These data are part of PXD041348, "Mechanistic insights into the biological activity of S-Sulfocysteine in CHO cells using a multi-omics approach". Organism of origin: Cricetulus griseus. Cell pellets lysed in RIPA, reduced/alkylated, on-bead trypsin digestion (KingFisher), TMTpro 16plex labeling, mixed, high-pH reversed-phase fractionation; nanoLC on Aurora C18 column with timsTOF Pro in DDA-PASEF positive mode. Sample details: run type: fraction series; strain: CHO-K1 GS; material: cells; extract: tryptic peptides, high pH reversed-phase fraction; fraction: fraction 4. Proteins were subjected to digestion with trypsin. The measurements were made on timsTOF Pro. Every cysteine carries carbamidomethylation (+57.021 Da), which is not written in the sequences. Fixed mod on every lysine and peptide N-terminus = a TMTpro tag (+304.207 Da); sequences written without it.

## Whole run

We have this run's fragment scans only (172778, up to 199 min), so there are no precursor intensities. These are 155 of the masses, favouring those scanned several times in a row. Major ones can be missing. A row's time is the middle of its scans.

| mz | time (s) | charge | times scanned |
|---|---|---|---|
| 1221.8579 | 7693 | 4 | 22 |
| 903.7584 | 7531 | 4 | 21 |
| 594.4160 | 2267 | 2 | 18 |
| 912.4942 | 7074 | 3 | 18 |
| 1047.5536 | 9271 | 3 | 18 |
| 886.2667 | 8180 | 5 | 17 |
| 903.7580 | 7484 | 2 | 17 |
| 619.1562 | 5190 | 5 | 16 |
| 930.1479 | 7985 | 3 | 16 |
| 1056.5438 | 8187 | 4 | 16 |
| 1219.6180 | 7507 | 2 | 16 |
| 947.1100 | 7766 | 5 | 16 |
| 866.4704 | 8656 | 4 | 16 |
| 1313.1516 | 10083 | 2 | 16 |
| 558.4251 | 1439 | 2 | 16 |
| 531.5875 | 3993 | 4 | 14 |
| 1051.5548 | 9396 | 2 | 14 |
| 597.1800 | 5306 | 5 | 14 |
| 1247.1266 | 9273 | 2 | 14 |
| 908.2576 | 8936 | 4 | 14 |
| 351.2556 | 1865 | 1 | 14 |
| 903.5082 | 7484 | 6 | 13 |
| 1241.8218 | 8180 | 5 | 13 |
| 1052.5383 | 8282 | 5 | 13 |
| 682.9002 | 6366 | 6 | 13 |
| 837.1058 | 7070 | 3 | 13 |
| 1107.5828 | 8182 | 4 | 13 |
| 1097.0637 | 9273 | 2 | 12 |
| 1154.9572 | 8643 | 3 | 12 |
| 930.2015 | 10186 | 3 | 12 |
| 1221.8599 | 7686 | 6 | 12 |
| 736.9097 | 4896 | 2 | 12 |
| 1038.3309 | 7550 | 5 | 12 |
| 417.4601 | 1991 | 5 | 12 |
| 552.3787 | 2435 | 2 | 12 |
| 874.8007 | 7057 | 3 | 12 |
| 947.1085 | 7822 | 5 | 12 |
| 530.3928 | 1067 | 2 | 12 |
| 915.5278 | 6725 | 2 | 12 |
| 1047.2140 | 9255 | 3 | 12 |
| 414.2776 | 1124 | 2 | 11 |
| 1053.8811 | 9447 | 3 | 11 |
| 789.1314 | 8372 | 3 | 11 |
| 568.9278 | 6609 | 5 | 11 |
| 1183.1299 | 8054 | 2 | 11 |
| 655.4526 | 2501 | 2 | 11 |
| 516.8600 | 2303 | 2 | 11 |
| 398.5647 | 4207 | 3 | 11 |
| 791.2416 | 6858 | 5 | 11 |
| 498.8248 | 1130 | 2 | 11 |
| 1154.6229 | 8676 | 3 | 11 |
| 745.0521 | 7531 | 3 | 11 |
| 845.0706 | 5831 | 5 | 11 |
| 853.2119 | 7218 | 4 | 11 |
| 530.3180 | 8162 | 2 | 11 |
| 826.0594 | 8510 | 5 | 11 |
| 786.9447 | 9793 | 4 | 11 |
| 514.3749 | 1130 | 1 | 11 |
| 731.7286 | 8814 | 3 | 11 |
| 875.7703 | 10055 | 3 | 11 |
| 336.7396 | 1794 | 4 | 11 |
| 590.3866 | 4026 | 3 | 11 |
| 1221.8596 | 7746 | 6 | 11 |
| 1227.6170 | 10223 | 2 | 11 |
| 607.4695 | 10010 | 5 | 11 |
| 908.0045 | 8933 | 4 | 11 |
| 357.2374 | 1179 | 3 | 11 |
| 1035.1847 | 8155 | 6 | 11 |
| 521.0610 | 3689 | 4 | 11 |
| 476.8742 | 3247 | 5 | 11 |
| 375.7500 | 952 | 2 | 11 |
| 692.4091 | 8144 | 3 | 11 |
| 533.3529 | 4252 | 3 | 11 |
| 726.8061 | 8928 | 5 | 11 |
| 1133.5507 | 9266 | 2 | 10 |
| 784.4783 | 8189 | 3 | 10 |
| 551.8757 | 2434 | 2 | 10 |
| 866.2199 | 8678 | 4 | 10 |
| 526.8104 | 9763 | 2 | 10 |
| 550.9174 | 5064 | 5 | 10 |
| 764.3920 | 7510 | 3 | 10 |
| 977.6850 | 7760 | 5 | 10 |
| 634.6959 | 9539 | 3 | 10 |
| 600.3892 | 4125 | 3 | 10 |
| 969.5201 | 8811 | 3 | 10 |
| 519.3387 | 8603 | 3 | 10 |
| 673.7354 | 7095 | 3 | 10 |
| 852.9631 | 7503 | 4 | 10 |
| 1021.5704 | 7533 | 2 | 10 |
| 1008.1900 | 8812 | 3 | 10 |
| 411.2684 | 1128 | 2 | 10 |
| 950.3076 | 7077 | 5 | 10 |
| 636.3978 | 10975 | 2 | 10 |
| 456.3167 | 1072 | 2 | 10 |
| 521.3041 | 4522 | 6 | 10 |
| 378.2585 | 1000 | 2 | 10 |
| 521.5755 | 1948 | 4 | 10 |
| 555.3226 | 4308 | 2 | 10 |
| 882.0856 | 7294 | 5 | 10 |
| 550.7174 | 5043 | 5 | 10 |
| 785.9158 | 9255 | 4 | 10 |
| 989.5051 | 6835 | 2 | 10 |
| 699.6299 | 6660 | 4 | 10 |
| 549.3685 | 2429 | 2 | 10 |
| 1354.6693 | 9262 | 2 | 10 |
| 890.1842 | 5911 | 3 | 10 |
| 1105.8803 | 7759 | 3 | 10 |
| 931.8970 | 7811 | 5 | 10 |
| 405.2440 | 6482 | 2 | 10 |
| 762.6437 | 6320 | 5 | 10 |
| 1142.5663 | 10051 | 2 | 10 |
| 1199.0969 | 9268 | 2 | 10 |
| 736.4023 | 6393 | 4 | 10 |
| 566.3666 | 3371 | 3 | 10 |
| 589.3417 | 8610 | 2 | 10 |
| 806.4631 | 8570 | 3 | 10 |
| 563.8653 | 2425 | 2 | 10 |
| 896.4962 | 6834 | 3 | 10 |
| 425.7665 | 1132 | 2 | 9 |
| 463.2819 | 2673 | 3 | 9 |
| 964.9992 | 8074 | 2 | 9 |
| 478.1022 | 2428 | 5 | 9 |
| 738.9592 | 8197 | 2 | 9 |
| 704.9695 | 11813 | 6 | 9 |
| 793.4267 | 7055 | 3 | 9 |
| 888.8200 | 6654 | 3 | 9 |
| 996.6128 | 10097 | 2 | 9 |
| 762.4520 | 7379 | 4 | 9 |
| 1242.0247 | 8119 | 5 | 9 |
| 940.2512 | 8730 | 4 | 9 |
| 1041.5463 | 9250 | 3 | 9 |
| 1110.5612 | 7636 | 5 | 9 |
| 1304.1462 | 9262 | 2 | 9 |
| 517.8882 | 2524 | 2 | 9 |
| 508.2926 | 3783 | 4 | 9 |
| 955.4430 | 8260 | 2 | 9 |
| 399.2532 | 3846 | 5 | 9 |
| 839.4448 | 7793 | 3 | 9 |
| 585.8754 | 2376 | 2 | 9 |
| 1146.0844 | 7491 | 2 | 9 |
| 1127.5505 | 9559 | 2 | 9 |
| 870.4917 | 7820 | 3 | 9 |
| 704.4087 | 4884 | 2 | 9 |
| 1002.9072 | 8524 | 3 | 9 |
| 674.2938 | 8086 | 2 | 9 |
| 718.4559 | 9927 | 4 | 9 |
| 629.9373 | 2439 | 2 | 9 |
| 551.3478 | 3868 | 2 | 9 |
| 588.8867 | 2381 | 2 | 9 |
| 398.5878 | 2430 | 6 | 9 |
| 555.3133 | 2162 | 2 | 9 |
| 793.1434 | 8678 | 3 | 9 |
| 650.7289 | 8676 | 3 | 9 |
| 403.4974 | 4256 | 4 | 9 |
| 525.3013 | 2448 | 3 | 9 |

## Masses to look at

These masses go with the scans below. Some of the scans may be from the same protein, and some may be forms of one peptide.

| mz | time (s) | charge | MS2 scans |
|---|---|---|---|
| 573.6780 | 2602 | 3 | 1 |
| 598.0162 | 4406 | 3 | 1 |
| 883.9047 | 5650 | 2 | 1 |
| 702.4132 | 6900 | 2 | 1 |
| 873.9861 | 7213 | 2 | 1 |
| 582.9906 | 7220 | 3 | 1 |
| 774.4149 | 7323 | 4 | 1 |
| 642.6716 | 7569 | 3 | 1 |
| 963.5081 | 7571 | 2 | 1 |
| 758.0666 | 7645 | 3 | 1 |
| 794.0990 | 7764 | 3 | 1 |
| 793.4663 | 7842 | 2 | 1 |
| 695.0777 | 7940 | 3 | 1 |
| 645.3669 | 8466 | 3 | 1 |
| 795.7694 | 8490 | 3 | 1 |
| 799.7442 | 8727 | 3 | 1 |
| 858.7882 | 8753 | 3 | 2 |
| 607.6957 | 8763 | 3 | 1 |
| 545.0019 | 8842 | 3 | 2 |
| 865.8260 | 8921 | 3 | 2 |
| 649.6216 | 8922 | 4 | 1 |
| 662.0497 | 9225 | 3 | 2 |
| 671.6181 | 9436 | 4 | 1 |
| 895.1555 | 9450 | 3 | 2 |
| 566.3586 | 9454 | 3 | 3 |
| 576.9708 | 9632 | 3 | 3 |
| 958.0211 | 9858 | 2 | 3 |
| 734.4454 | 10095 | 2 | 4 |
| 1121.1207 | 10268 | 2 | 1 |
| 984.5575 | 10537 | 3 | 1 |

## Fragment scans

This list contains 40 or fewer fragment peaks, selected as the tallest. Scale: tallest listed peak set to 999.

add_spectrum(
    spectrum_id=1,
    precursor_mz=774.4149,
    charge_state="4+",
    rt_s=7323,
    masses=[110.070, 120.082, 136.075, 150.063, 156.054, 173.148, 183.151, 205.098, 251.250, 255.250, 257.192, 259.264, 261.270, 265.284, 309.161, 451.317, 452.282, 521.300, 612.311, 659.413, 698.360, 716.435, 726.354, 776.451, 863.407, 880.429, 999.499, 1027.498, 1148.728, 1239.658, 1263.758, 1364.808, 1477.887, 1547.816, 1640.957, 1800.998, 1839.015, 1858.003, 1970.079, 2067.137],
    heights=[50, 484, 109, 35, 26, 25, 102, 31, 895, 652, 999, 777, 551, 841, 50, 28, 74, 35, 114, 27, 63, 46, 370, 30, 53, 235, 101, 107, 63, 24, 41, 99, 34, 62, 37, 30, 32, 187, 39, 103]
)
Peptide matches: {"FCNPGFPIGCYITDKGHAK": "99%"}
Source protein: Transmembrane 9 superfamily member (Tm9sf2, A0A8C2L6H7)
Fragment assignments:
110.070 → Imm-H
120.082 → Imm-F
136.075 → Imm-Y
451.317 → y1
452.282 → b1
612.311 → b2
659.413 → y3
698.360 → a3
716.435 → y4
726.354 → b3
863.407 → b5-NH3
880.429 → b5
999.499 → a6
1027.498 → b6
1148.728 → y5
1263.758 → y6
1364.808 → y7
1477.887 → y8
1547.816 → prec²⁺
1640.957 → y9
1800.998 → y10
1858.003 → y11

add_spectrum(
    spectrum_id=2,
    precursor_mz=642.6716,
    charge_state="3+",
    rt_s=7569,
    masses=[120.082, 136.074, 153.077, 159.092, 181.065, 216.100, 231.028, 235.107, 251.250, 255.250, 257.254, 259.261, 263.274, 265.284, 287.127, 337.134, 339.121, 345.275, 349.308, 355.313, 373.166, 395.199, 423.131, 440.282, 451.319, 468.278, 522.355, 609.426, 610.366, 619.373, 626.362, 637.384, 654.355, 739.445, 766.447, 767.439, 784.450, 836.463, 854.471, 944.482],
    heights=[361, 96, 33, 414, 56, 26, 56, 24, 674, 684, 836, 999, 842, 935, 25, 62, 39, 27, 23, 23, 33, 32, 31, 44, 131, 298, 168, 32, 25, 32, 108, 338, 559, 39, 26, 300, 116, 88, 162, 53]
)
Peptide matches: {"YWLSQCFDAK": "99%"}
Source protein: Ubiquitin-associated and SH3 domain-containing protein B (A0A8C2MYV9)
Fragment assignments:
120.082 → Imm-F
136.074 → Imm-Y
159.092 → Imm-W
423.131 → internal-CFD
440.282 → a1
451.319 → y1
468.278 → b1
522.355 → y2
619.373 → y3-H2O
626.362 → a2
637.384 → y3
654.355 → b2
739.445 → a3
766.447 → y4-H2O
767.439 → b3
784.450 → y4
836.463 → b4-H2O
854.471 → b4
944.482 → y5

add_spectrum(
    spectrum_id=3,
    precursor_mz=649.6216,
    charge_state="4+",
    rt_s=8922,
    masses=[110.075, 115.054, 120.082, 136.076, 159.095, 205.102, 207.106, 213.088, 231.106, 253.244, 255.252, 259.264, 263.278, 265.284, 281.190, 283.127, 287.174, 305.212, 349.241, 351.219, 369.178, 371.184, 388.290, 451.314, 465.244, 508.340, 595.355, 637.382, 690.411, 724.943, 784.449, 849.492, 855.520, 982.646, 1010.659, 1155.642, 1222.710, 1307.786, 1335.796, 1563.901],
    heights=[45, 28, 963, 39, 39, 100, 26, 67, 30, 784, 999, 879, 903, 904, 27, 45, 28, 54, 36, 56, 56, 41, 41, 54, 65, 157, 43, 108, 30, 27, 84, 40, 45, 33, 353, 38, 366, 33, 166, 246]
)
Peptide matches: {"CLKPDLLDFTFEGK": "99%"}
Source protein: Aminopeptidase (Npepps, A0A8C2LKI6)
Fragment assignments:
120.082 → Imm-F
305.212 → intact tag
451.314 → y1
465.244 → b1
508.340 → y2
637.382 → y3
724.943 → b7²⁺
784.449 → y4
1222.710 → b5
1335.796 → b6
1563.901 → b8

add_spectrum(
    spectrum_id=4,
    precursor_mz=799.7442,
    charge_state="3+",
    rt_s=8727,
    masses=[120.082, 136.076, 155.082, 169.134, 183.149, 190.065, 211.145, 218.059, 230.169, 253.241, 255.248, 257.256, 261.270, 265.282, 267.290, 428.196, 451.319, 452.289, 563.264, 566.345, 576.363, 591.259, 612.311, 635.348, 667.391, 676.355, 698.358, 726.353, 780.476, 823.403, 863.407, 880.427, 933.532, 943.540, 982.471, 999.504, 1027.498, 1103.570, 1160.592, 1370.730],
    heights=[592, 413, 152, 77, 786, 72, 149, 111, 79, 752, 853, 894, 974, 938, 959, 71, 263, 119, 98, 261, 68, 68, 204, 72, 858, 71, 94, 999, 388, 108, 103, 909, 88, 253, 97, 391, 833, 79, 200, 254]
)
Against scan 1, this peptide measures about 697.42 Da lighter. Recurring here: that scan's b2, b3, b5, b6 and y1. Moved by the same mass: that scan's y6 to 566.345 (y2 here), y7 to 667.391 (y3 here), y8 to 780.476 (y4 here), y9 to 943.540 (y5 here), y10 to 1103.570 (y6 here).
Peptide matches: {"FCNPGFPIGCYITDK": "99%"}
Source protein: Transmembrane 9 superfamily member (Tm9sf2, A0A8C2L6H7)
Fragment assignments:
120.082 → Imm-F
136.076 → Imm-Y
155.082 → internal-PG
183.149 → internal-PI-CO
190.065 → internal-GC-CO
211.145 → internal-PI
218.059 → internal-GC
428.196 → internal-PIGC
451.319 → y1
566.345 → y2
591.259 → internal-PIGCY
612.311 → b2
667.391 → y3
698.358 → a3
726.353 → b3
780.476 → y4
823.403 → b4
863.407 → b5-NH3
880.427 → b5
943.540 → y5
999.504 → a6
1027.498 → b6
1103.570 → y6
1160.592 → y7
1370.730 → y9

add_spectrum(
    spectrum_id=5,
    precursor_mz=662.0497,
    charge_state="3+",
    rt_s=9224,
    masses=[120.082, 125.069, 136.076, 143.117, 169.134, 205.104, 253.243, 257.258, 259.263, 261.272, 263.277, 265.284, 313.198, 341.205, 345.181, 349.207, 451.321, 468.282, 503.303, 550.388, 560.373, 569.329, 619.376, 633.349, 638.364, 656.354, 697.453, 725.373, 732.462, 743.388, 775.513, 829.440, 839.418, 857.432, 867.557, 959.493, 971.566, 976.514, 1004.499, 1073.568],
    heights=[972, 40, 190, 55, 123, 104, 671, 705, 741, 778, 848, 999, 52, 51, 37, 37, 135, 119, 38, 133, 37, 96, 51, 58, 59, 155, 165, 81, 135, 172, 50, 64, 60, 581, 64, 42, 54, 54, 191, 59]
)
Peptide matches: {"YTSSNFIGLFVK": "99%"}
Source protein: Ubiquitin-associated and SH3 domain-containing protein B (A0A8C2MYV9)
Fragment assignments:
120.082 → Imm-F
136.076 → Imm-Y
451.321 → y1
468.282 → b1
550.388 → y2
569.329 → b2
656.354 → b3
697.453 → y3
725.373 → b4-H2O
743.388 → b4
829.440 → a5
839.418 → b5-H2O
857.432 → b5
867.557 → y5
1004.499 → b6

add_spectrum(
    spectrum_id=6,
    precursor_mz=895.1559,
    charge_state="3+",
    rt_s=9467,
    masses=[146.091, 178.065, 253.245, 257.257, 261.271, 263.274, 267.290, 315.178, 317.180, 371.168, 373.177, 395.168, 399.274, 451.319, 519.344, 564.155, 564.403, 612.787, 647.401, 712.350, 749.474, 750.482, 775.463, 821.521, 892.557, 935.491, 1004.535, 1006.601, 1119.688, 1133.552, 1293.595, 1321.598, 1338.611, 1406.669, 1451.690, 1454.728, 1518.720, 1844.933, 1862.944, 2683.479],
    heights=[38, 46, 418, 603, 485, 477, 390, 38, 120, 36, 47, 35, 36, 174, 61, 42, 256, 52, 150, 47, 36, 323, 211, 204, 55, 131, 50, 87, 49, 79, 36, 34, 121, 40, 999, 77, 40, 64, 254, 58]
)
Peptide matches: {"TIQQCCENILLNAAWLK": "99%"}
Source protein: Aminopeptidase (Npepps, A0A8C2LKI6)
Fragment assignments:
451.319 → y1
519.344 → b2
564.155 → internal-CCEN
564.403 → y2
647.401 → b3
750.482 → y3
775.463 → b4
821.521 → y4
892.557 → y5
935.491 → b5
1006.601 → y6
1119.688 → y7
1338.611 → b8
1451.690 → b9
1844.933 → b13-H2O
1862.944 → b13

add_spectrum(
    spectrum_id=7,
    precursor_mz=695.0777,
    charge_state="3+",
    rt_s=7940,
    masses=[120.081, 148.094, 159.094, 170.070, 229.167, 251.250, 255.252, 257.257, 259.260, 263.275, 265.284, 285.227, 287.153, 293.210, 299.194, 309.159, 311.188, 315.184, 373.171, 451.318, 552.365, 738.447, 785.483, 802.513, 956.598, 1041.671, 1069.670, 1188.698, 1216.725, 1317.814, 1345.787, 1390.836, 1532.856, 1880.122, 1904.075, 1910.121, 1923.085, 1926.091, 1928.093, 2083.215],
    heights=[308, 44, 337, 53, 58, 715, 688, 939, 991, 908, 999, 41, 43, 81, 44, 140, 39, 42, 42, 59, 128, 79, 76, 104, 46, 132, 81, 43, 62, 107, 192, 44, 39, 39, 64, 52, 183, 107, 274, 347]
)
Peptide matches: {"IRVEPGLFEWTK": "99%"}
Source protein: Ubiquitin-associated and SH3 domain-containing protein B (A0A8C2MYV9)
Fragment assignments:
120.081 → Imm-F
159.094 → Imm-W
451.318 → y1
552.365 → y2
738.447 → y3
785.483 → b4-NH3
802.513 → b4
956.598 → b6
1041.671 → a7
1069.670 → b7
1216.725 → b8
1345.787 → b9
2083.215 → prec

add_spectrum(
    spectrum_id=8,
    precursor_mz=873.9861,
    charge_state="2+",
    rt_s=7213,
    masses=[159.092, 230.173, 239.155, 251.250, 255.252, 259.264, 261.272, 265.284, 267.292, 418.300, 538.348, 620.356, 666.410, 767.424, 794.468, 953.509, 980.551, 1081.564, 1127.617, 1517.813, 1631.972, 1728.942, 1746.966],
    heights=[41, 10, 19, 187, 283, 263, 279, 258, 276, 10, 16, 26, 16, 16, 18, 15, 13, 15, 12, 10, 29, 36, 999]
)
Peptide matches: {"LSDFWQQSK": "90%"}
Source protein: Ubiquitin-associated and SH3 domain-containing protein B (A0A8C2MYV9)
Fragment assignments:
159.092 → Imm-W
418.300 → b1
538.348 → y2
620.356 → b3
666.410 → y3
767.424 → b4
794.468 → y4
953.509 → b5
980.551 → y5
1081.564 → b6
1127.617 → y6
1746.966 → prec

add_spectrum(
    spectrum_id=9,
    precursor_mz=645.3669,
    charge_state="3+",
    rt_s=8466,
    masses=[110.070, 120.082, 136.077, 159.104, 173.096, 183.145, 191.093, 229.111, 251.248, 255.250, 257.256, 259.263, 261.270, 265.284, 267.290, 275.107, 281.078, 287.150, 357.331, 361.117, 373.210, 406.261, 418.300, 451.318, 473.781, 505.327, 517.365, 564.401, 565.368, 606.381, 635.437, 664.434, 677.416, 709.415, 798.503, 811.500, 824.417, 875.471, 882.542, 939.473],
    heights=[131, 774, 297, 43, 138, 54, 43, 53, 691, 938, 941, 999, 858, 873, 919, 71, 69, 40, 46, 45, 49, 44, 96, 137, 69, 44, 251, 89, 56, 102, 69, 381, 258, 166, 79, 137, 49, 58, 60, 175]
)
Peptide matches: {"LVFFAEDVGSNK": "99%"}
Source protein: Amyloid-beta A4 protein (App, A0A8C2MGG8)
Fragment assignments:
120.082 → Imm-F
418.300 → b1
451.318 → y1
517.365 → b2
565.368 → y2
664.434 → b3
709.415 → y4
811.500 → b4
882.542 → b5
Apparently also in the isolation window: TVTAM[+15.9949]DVVYALK, charge 3, m/z 645.71; its peaks: b2 505.327, y2 564.401, b3 606.381, y3 635.437, b4 677.416, y4 798.503, b6 939.473

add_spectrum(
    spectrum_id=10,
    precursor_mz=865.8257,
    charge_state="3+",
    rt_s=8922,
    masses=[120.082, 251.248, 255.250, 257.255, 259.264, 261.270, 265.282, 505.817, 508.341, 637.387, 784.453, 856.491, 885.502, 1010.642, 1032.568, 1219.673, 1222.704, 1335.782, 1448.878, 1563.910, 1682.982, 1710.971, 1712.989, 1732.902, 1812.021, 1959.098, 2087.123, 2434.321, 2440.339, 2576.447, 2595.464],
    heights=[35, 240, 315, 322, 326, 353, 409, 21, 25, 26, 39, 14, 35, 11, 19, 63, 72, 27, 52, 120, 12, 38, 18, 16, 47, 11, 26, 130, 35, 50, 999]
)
Same neutral mass as scan 3, in a different charge state and at about the same time. The peaks in common include scan 3's b5, b6, b8, y2, y3 and y4.
Peptide matches: {"CLKPDLLDFTFEGK": "90%"}
Source protein: Aminopeptidase (Npepps, A0A8C2LKI6)
Fragment assignments:
120.082 → Imm-F
505.817 → b3²⁺
508.341 → y2
637.387 → y3
784.453 → y4
885.502 → y5
1010.642 → b3
1032.568 → y6
1222.704 → b5
1335.782 → b6
1448.878 → b7
1563.910 → b8
1682.982 → a9
1710.971 → b9
1812.021 → b10
1959.098 → b11
2595.464 → prec

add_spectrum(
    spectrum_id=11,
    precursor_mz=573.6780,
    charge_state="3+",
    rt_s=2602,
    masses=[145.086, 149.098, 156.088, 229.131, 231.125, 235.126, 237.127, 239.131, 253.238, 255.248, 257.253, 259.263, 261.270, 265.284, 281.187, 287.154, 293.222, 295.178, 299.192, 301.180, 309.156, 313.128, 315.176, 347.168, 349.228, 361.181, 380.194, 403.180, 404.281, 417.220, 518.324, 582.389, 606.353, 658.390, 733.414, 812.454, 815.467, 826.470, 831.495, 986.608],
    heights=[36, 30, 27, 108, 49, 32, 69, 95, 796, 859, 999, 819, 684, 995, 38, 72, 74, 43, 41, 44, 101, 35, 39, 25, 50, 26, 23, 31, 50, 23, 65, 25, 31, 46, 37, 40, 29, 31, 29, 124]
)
Peptide matches: {"VNSQPGPQKR": "90%"}
Source protein: Ubiquitin-associated and SH3 domain-containing protein B (A0A8C2MYV9)
Fragment assignments:
404.281 → b1
518.324 → b2
733.414 → b4
812.454 → b5-H2O
986.608 → y6

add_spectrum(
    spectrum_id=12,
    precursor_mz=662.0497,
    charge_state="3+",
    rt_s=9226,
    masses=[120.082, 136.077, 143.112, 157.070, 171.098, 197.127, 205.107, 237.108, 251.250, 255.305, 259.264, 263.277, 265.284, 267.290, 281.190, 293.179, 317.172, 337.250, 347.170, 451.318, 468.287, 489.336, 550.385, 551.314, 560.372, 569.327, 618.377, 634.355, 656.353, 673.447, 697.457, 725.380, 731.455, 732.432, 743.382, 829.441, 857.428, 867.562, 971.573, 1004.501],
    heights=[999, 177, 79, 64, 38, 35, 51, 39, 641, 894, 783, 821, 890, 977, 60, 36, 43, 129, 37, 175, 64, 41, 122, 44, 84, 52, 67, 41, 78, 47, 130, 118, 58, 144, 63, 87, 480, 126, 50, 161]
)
Same precursor as scan 5 and at about the same time. The peaks in common include scan 5's b3, b4, b5, b6, y1, y2, y3 and y5.
Peptide matches: {"YTSSNFIGLFVK": "99%"}
Source protein: Ubiquitin-associated and SH3 domain-containing protein B (A0A8C2MYV9)
Fragment assignments:
120.082 → Imm-F
136.077 → Imm-Y
451.318 → y1
468.287 → b1
550.385 → y2
551.314 → b2-H2O
569.327 → b2
656.353 → b3
697.457 → y3
725.380 → b4-H2O
743.382 → b4
829.441 → a5
857.428 → b5
867.562 → y5
1004.501 → b6

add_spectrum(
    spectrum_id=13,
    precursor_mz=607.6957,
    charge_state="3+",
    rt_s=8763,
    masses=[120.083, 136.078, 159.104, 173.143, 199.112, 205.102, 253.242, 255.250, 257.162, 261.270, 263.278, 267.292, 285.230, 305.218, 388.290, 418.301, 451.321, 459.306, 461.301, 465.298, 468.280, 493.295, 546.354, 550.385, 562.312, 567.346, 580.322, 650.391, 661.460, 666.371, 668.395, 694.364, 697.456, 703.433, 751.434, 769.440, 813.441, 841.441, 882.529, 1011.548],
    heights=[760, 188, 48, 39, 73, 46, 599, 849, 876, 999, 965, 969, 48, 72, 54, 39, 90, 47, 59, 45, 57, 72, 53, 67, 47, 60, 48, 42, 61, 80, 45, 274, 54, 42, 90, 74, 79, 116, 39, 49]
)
Relative to scan 5, this peptide measures about 163.06 Da lighter. Shared peaks include that scan's y1, y2 and y3. Moved by the same mass: that scan's b3 to 493.295 (b2 here), b4 to 580.322 (b3 here), b5 to 694.364 (b4 here), b6 to 841.441 (b5 here).
Peptide matches: {"TSSNFIGLFVK": "95%"}
Source protein: Ubiquitin-associated and SH3 domain-containing protein B (A0A8C2MYV9)
Fragment assignments:
120.083 → Imm-F
451.321 → y1
465.298 → a2
493.295 → b2
550.385 → y2
562.312 → b3-H2O
580.322 → b3
666.371 → a4
694.364 → b4
697.456 → y3
813.441 → a5
841.441 → b5
1011.548 → b7

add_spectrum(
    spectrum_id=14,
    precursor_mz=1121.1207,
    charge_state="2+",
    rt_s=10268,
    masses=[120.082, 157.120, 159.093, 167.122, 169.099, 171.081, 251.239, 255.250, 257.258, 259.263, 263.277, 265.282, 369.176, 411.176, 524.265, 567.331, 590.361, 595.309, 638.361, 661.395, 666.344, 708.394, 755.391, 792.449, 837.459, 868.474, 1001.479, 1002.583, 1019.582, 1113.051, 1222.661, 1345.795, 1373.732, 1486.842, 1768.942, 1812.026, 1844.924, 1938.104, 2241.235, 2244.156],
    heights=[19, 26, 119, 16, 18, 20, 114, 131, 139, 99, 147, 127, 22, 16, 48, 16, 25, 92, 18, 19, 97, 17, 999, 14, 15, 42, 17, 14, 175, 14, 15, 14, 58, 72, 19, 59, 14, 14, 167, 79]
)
Peptide matches: {"WVAGSTLPAWIPPSELAAA": "80%"}
Source protein: Ubiquitin-associated and SH3 domain-containing protein B (A0A8C2MYV9), if the peptide is right
Fragment assignments:
159.093 → Imm-W
590.361 → b2
595.309 → internal-PPSELA
661.395 → b3
755.391 → y8
868.474 → y9
1019.582 → b7
1222.661 → y12
1373.732 → b10
1486.842 → b11

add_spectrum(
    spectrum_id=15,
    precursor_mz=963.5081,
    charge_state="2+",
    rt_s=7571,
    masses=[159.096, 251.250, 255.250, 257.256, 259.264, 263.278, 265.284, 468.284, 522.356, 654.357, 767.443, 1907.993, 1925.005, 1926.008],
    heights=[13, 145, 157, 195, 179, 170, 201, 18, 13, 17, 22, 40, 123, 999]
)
Same neutral mass as scan 2, in a different charge state and at about the same time. Recurring here: that scan's b1, b2, b3 and y2.
Peptide matches: {"YWLSQCFDAK": "90%"}
Source protein: Ubiquitin-associated and SH3 domain-containing protein B (A0A8C2MYV9)
Fragment assignments:
468.284 → b1
522.356 → y2
654.357 → b2
767.443 → b3
1926.008 → prec

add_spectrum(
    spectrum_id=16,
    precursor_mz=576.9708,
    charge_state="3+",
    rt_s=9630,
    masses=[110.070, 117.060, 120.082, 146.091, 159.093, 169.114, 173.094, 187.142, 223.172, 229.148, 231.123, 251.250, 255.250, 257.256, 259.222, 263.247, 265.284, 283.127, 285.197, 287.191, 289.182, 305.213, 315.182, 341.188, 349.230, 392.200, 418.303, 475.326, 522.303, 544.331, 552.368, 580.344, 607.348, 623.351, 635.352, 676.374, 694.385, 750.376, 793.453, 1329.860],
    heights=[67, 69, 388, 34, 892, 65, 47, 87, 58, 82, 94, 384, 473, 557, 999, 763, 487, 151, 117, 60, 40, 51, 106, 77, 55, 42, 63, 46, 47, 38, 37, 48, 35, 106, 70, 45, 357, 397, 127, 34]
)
Peptide matches: {"LGCDWVATIFSR": "99%"}
Source protein: Ubiquitin-associated and SH3 domain-containing protein B (A0A8C2MYV9)
Fragment assignments:
120.082 → Imm-F
159.093 → Imm-W
305.213 → intact tag
392.200 → y3-NH3
418.303 → b1
475.326 → b2
522.303 → y4
607.348 → a3
623.351 → y5
635.352 → b3
676.374 → y6-H2O
694.385 → y6
750.376 → b4
793.453 → y7

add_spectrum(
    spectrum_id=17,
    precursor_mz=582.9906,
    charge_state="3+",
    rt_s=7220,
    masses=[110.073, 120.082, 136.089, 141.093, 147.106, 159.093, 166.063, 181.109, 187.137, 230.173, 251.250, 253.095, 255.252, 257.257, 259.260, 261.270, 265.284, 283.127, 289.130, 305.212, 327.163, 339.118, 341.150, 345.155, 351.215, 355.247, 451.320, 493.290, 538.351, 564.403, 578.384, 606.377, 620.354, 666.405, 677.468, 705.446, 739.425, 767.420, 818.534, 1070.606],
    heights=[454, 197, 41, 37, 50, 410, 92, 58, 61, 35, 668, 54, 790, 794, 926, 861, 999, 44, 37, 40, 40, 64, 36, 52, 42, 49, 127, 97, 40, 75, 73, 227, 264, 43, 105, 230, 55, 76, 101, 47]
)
Same neutral mass as scan 8, at another charge and at about the same time. Shared peaks include that scan's b3, b4, y2 and y3.
Peptide matches: {"LSDFWQQSK": "90%"}
Source protein: Ubiquitin-associated and SH3 domain-containing protein B (A0A8C2MYV9)
Fragment assignments:
120.082 → Imm-F
159.093 → Imm-W
305.212 → intact tag
451.320 → y1
538.351 → y2
620.354 → b3
666.405 → y3
739.425 → a4
767.420 → b4

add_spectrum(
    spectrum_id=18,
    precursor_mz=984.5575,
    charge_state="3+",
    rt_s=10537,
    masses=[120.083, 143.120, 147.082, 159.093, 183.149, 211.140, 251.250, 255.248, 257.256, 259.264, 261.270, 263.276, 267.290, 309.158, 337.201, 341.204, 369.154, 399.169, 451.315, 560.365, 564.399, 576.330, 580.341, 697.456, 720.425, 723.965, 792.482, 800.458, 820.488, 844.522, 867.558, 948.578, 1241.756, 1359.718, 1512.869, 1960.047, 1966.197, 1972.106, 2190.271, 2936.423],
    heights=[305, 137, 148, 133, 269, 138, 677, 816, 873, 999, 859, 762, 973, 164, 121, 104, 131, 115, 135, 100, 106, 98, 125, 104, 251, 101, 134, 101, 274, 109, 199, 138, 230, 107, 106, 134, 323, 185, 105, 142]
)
Against scan 5, the neutral mass is about 967.52 Da heavier. The peaks in common include that scan's y1, y3 and y5.
Peptide matches: {"FSAPLPLELYTSSNFIGLFVK": "90%"}
Source protein: Ubiquitin-associated and SH3 domain-containing protein B (A0A8C2MYV9)
Fragment assignments:
120.083 → Imm-F
451.315 → y1
697.456 → y3
820.488 → b5
867.558 → y5
1241.756 → y8

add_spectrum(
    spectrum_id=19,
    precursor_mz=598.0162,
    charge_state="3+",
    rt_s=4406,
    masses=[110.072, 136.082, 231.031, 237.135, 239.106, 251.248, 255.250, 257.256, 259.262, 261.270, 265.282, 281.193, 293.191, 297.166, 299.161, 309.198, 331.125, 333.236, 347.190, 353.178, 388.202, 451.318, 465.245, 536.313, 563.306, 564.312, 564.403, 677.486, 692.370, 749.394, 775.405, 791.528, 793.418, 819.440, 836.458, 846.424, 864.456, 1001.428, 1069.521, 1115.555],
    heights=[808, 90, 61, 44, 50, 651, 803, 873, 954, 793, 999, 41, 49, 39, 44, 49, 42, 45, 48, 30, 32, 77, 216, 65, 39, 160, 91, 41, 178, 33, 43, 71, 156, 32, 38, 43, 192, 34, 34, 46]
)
Peptide matches: {"CVQTAHNILK": "99%"}
Source protein: Ubiquitin-associated and SH3 domain-containing protein B (A0A8C2MYV9)
Fragment assignments:
110.072 → Imm-H
451.318 → y1
465.245 → b1
536.313 → a2
564.312 → b2
564.403 → y2
677.486 → y3
692.370 → b3
775.405 → b4-H2O
791.528 → y4
793.418 → b4
836.458 → a5
864.456 → b5
1115.555 → b7

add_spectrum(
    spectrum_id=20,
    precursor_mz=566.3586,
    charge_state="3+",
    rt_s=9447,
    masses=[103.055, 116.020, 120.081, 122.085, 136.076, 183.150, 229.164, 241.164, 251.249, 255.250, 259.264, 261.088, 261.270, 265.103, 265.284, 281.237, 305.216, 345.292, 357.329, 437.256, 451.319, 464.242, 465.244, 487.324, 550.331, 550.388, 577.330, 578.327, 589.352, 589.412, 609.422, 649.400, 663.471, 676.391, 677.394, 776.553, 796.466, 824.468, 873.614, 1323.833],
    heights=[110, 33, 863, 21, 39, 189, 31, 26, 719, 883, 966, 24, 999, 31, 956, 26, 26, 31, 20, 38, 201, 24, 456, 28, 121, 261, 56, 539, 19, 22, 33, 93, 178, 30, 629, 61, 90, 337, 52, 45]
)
Peptide matches: {"CLVFPLIVK": "99%"}
Source protein: Mitochondrial inner membrane protein OXA1L (Oxa1l, G3HRC8)
Fragment assignments:
120.081 → Imm-F
305.216 → intact tag
451.319 → y1
465.244 → b1
550.331 → a2
550.388 → y2
578.327 → b2
649.400 → a3
663.471 → y3
677.394 → b3
776.553 → y4
796.466 → a4
824.468 → b4
873.614 → y5

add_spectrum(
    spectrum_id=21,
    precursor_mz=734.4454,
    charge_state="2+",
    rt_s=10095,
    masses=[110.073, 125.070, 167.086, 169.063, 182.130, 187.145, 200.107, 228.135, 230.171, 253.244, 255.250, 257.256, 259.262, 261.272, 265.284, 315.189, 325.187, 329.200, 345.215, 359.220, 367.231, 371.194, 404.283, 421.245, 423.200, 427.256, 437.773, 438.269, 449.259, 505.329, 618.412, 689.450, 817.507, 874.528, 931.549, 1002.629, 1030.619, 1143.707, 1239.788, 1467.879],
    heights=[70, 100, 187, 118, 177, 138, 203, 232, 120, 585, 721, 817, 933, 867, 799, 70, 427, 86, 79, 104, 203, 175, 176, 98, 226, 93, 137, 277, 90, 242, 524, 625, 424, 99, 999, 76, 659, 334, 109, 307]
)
Peptide matches: no reliable match

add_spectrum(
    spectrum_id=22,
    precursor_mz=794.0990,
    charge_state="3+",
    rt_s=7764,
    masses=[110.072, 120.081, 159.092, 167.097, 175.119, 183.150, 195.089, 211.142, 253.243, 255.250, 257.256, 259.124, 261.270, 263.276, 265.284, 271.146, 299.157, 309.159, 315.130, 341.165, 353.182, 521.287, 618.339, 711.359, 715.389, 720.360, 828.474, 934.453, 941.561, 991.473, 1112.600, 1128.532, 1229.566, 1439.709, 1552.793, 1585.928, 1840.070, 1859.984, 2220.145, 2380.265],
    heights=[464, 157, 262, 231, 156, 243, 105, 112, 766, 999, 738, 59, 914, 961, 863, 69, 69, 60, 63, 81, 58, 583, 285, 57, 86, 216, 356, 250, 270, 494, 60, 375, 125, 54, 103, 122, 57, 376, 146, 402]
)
Peptide matches: {"TDPPILPLTHGPTGGFNWR": "99%"}
Source protein: Ubiquitin-associated and SH3 domain-containing protein B (A0A8C2MYV9)
Fragment assignments:
110.072 → Imm-H
120.081 → Imm-F
159.092 → Imm-W
175.119 → y1
521.287 → b2
618.339 → b3
711.359 → y13-H2O²⁺
715.389 → b4
720.360 → y13²⁺
828.474 → b5
934.453 → y8
941.561 → b6
991.473 → y9
1128.532 → y10
1229.566 → y11
1439.709 → y13
1552.793 → y14
1859.984 → y17
2380.265 → prec

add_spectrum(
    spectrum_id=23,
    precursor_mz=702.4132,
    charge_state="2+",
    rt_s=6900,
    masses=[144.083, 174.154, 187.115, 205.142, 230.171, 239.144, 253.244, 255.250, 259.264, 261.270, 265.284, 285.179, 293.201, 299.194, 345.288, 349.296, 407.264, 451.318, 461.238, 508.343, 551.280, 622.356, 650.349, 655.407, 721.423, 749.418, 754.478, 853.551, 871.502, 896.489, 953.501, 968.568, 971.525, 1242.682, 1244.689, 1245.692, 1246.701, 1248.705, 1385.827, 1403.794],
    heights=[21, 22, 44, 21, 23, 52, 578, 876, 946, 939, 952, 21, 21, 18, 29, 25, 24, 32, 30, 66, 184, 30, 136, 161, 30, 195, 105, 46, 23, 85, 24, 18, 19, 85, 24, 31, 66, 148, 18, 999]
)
Peptide matches: {"MDVVFGK": "99%"}
Source protein: Ubiquitin-associated and SH3 domain-containing protein B (A0A8C2MYV9)
Fragment assignments:
451.318 → y1
508.343 → y2
551.280 → b2
622.356 → a3
650.349 → b3
655.407 → y3
721.423 → a4
749.418 → b4
754.478 → y4
853.551 → y5
896.489 → b5
953.501 → b6
968.568 → y6

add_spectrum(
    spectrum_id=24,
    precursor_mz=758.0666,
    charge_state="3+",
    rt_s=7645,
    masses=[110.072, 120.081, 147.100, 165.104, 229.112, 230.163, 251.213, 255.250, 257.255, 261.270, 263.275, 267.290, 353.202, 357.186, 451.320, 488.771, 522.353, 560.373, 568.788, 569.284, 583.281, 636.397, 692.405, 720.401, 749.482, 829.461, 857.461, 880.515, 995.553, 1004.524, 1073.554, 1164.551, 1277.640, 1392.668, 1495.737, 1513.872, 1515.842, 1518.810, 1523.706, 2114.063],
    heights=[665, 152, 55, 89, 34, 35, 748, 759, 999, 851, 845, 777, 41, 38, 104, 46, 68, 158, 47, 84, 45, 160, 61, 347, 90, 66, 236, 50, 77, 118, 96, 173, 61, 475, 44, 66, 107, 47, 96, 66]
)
Peptide matches: {"AALCHFCIDMLNAK": "99%"}
Source protein: Alpha-soluble NSF attachment protein isoform X2 (Napa, A0A8C2LIB4)
Fragment assignments:
110.072 → Imm-H
120.081 → Imm-F
451.320 → y1
522.353 → y2
560.373 → b3
636.397 → y3
692.405 → a4
720.401 → b4
749.482 → y4
829.461 → a5
857.461 → b5
880.515 → y5
995.553 → y6
1004.524 → b6
1164.551 → b7
1277.640 → b8
1392.668 → b9
1523.706 → b10

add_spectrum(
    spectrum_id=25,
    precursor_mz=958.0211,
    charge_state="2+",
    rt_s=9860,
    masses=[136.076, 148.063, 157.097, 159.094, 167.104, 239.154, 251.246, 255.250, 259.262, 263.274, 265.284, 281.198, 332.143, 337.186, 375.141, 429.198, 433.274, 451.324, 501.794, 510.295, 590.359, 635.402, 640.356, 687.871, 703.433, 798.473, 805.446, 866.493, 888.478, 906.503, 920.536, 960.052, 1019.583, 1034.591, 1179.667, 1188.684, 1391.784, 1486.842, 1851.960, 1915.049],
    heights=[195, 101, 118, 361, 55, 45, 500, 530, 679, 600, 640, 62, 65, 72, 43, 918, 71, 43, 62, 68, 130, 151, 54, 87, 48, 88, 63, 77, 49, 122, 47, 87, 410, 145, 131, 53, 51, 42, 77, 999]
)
Peptide matches: {"WVAGSTLPAWIPPSE": "99%"}
Source protein: Ubiquitin-associated and SH3 domain-containing protein B (A0A8C2MYV9)
Fragment assignments:
148.063 → y1
159.094 → Imm-W
332.143 → y3
429.198 → y4
590.359 → b2
805.446 → b5
888.478 → b6-H2O
906.503 → b6
1019.583 → b7
1486.842 → b11

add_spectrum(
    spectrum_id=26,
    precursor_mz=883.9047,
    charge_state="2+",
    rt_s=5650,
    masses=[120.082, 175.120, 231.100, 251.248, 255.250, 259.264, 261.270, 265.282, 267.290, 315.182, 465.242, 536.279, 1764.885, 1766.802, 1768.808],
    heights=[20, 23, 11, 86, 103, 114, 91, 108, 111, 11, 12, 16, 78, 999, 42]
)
Peptide matches: {"CAPFFYGGCGGNR": "90%"}
Source protein: Amyloid-beta A4 protein (App, A0A8C2MGG8)
Fragment assignments:
120.082 → Imm-F
175.120 → y1
465.242 → b1
536.279 → b2
1766.802 → prec

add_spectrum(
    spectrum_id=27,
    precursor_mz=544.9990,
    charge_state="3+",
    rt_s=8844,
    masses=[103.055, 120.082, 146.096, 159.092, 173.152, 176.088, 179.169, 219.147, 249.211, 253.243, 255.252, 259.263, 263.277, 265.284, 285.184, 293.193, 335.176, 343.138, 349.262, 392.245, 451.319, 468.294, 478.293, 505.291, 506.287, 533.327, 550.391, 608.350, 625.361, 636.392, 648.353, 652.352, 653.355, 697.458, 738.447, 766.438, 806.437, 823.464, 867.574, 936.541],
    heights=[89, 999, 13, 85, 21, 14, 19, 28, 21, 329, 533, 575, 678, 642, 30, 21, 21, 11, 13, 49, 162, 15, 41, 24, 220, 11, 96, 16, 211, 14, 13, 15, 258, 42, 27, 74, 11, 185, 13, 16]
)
Relative to scan 13, the neutral mass is about 188.09 Da lighter. Shared peaks include scan 13's y1, y2 and y3. Shifted by that mass: scan 13's b4 to 506.287 (b2 here), b5 to 653.355 (b3 here), b7 to 823.464 (b5 here).
Peptide matches: {"SNFIGLFVK": "90%"}
Source protein: Ubiquitin-associated and SH3 domain-containing protein B (A0A8C2MYV9)
Fragment assignments:
120.082 → Imm-F
392.245 → b1
451.319 → y1
478.293 → a2
506.287 → b2
550.391 → y2
625.361 → a3
653.355 → b3
697.458 → y3
738.447 → a4
766.438 → b4
806.437 → b5-NH3
823.464 → b5
867.574 → y5
936.541 → b6

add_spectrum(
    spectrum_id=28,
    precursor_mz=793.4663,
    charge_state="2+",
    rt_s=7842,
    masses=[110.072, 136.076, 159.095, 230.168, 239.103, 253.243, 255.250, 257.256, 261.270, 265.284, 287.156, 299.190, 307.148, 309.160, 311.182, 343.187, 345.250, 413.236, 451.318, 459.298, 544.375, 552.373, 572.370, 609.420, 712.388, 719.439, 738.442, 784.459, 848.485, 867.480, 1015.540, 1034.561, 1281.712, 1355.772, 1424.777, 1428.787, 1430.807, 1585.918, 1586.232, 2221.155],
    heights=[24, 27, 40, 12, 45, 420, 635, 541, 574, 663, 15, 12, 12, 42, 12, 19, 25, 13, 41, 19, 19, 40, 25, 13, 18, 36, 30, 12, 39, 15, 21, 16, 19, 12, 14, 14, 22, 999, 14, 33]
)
Compared with scan 7, the neutral mass is about 497.29 Da lighter. Recurring here: scan 7's y1, y2 and y3. Moved by the same mass: that scan's b7 to 572.370 (b3 here), b8 to 719.439 (b4 here), b9 to 848.485 (b5 here).
Peptide matches: {"PGLFEWTK": "80%"}
Source protein: Ubiquitin-associated and SH3 domain-containing protein B (A0A8C2MYV9), if the peptide is right
Fragment assignments:
451.318 → y1
544.375 → a3
552.373 → y2
572.370 → b3
719.439 → b4
738.442 → y3
784.459 → prec-H2O²⁺
848.485 → b5
867.480 → y4
1034.561 → b6
1585.918 → prec

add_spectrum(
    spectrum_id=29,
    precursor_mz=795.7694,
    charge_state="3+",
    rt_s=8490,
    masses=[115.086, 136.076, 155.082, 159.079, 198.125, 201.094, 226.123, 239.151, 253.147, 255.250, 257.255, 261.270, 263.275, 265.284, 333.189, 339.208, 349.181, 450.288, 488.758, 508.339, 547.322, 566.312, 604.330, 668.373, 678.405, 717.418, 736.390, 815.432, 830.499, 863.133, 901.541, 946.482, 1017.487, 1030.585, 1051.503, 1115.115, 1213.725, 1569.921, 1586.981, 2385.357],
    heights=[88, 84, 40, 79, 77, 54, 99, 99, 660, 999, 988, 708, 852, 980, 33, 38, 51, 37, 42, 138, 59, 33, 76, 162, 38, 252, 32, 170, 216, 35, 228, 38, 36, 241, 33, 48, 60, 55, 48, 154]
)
Peptide matches: {"GNAGLLAEPQIAMFCGK": "99%"}
Source protein: Amyloid-beta A4 protein (App, A0A8C2MGG8)
Fragment assignments:
508.339 → y2
547.322 → b3
604.330 → b4
668.373 → y3
717.418 → b5
815.432 → y4
830.499 → b6
901.541 → b7
946.482 → y5
1030.585 → b8

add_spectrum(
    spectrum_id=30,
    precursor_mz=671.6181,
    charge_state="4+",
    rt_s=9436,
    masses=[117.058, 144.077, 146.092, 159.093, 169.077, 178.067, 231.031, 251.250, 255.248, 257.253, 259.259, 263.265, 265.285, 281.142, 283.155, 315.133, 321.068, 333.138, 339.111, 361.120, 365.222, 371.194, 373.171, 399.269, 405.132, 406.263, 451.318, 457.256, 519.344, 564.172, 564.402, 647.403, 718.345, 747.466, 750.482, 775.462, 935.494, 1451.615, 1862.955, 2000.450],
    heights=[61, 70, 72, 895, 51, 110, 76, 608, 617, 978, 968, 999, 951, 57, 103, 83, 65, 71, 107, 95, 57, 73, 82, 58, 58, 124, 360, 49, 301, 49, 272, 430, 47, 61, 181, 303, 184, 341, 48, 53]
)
The same neutral mass as scan 6, in a different charge state. Shared peaks include scan 6's b2, b3, b4, b5, b13, y1, y2 and y3.
Peptide matches: {"TIQQCCENILLNAAWLK": "99%"}
Source protein: Aminopeptidase (Npepps, A0A8C2LKI6)
Fragment assignments:
159.093 → Imm-W
406.263 → b1
451.318 → y1
519.344 → b2
564.402 → y2
647.403 → b3
747.466 → a4
750.482 → y3
775.462 → b4
935.494 → b5
1862.955 → b13

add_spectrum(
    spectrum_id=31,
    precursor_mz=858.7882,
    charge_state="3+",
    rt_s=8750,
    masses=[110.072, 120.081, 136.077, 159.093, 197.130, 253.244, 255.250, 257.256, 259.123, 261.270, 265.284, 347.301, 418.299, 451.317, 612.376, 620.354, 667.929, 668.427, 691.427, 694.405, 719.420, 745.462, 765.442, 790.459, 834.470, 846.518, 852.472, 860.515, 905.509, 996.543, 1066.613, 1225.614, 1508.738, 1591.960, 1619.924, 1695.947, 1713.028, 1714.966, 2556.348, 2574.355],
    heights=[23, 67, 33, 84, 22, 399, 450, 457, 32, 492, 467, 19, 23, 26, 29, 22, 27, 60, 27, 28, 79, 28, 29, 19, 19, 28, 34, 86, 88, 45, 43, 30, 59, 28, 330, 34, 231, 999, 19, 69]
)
Peptide matches: {"ELFASLTPWACGSHTPVLAGR": "90%"}
Source protein: TBC1 domain family member 9B (Tbc1d9b, A0A9J7GGA0)
Fragment assignments:
110.072 → Imm-H
120.081 → Imm-F
159.093 → Imm-W
612.376 → y6
694.405 → b3
765.442 → b4
834.470 → b5-H2O
852.472 → b5
1066.613 → b7
1225.614 → y12
1508.738 → y14

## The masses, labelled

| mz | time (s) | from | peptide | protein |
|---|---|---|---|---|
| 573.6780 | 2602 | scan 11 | VNSQPGPQKR | Ubiquitin-associated and SH3 domain-containing protein B (A0A8C2MYV9) |
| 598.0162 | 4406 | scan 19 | CVQTAHNILK | Ubiquitin-associated and SH3 domain-containing protein B (A0A8C2MYV9) |
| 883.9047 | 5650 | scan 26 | CAPFFYGGCGGNR | App |
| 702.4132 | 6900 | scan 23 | MDVVFGK | Ubiquitin-associated and SH3 domain-containing protein B (A0A8C2MYV9) |
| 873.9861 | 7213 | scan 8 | LSDFWQQSK | Ubiquitin-associated and SH3 domain-containing protein B (A0A8C2MYV9) |
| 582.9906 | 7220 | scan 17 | LSDFWQQSK | Ubiquitin-associated and SH3 domain-containing protein B (A0A8C2MYV9) |
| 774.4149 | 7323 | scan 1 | FCNPGFPIGCYITDKGHAK | Tm9sf2 |
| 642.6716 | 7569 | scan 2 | YWLSQCFDAK | Ubiquitin-associated and SH3 domain-containing protein B (A0A8C2MYV9) |
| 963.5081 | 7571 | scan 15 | YWLSQCFDAK | Ubiquitin-associated and SH3 domain-containing protein B (A0A8C2MYV9) |
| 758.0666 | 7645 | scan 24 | AALCHFCIDMLNAK | Napa |
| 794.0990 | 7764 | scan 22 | TDPPILPLTHGPTGGFNWR | Ubiquitin-associated and SH3 domain-containing protein B (A0A8C2MYV9) |
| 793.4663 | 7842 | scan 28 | PGLFEWTK (uncertain) | Ubiquitin-associated and SH3 domain-containing protein B (A0A8C2MYV9), if the peptide is right |
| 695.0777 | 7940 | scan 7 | IRVEPGLFEWTK | Ubiquitin-associated and SH3 domain-containing protein B (A0A8C2MYV9) |
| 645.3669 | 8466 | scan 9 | LVFFAEDVGSNK | App |
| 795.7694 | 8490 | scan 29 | GNAGLLAEPQIAMFCGK | App |
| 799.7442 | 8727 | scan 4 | FCNPGFPIGCYITDK | Tm9sf2 |
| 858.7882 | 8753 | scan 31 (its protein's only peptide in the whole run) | ELFASLTPWACGSHTPVLAGR | Tbc1d9b (rests on one peptide) |
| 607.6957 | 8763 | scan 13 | TSSNFIGLFVK | Ubiquitin-associated and SH3 domain-containing protein B (A0A8C2MYV9) |
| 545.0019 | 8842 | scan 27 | SNFIGLFVK | Ubiquitin-associated and SH3 domain-containing protein B (A0A8C2MYV9) |
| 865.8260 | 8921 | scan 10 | CLKPDLLDFTFEGK | Npepps |
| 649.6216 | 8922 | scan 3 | CLKPDLLDFTFEGK | Npepps |
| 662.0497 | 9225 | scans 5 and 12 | YTSSNFIGLFVK | Ubiquitin-associated and SH3 domain-containing protein B (A0A8C2MYV9) |
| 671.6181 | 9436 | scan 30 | TIQQCCENILLNAAWLK | Npepps |
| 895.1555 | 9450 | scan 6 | TIQQCCENILLNAAWLK | Npepps |
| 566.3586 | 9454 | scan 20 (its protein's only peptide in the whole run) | CLVFPLIVK | Oxa1l (rests on one peptide) |
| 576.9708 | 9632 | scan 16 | LGCDWVATIFSR | Ubiquitin-associated and SH3 domain-containing protein B (A0A8C2MYV9) |
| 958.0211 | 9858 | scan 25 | WVAGSTLPAWIPPSE | Ubiquitin-associated and SH3 domain-containing protein B (A0A8C2MYV9) |
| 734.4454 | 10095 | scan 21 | unassigned | - |
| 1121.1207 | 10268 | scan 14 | WVAGSTLPAWIPPSELAAA (uncertain) | Ubiquitin-associated and SH3 domain-containing protein B (A0A8C2MYV9), if the peptide is right |
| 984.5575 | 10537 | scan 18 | FSAPLPLELYTSSNFIGLFVK | Ubiquitin-associated and SH3 domain-containing protein B (A0A8C2MYV9) |

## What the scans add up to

- Scans 1 and 4: 2 peptides of Transmembrane 9 superfamily member (Tm9sf2, A0A8C2L6H7). These scans cover residues 182-200 of its 672 residues.
- Scans 2, 5, 7, 8, 11, 12, 13, 15, 16, 17, 18, 19, 22, 23, 25 and 27: 13 peptides of Ubiquitin-associated and SH3 domain-containing protein B (A0A8C2MYV9). These scans cover residues 93-101, 147-167, 227-238, 364-373, 384-400, 463-472, 482-508 and 614-632 of its 638 residues. Scans 14 and 28 may belong here too.
- Scans 3, 6, 10 and 30: 2 peptides of Aminopeptidase (Npepps, A0A8C2LKI6). These scans cover residues 67-80 and 884-900 of its 920 residues.
- Scans 9, 26 and 29: 3 peptides of Amyloid-beta A4 protein (App, A0A8C2MGG8). These scans cover residues 24-40, 316-328 and 688-699 of its 770 residues.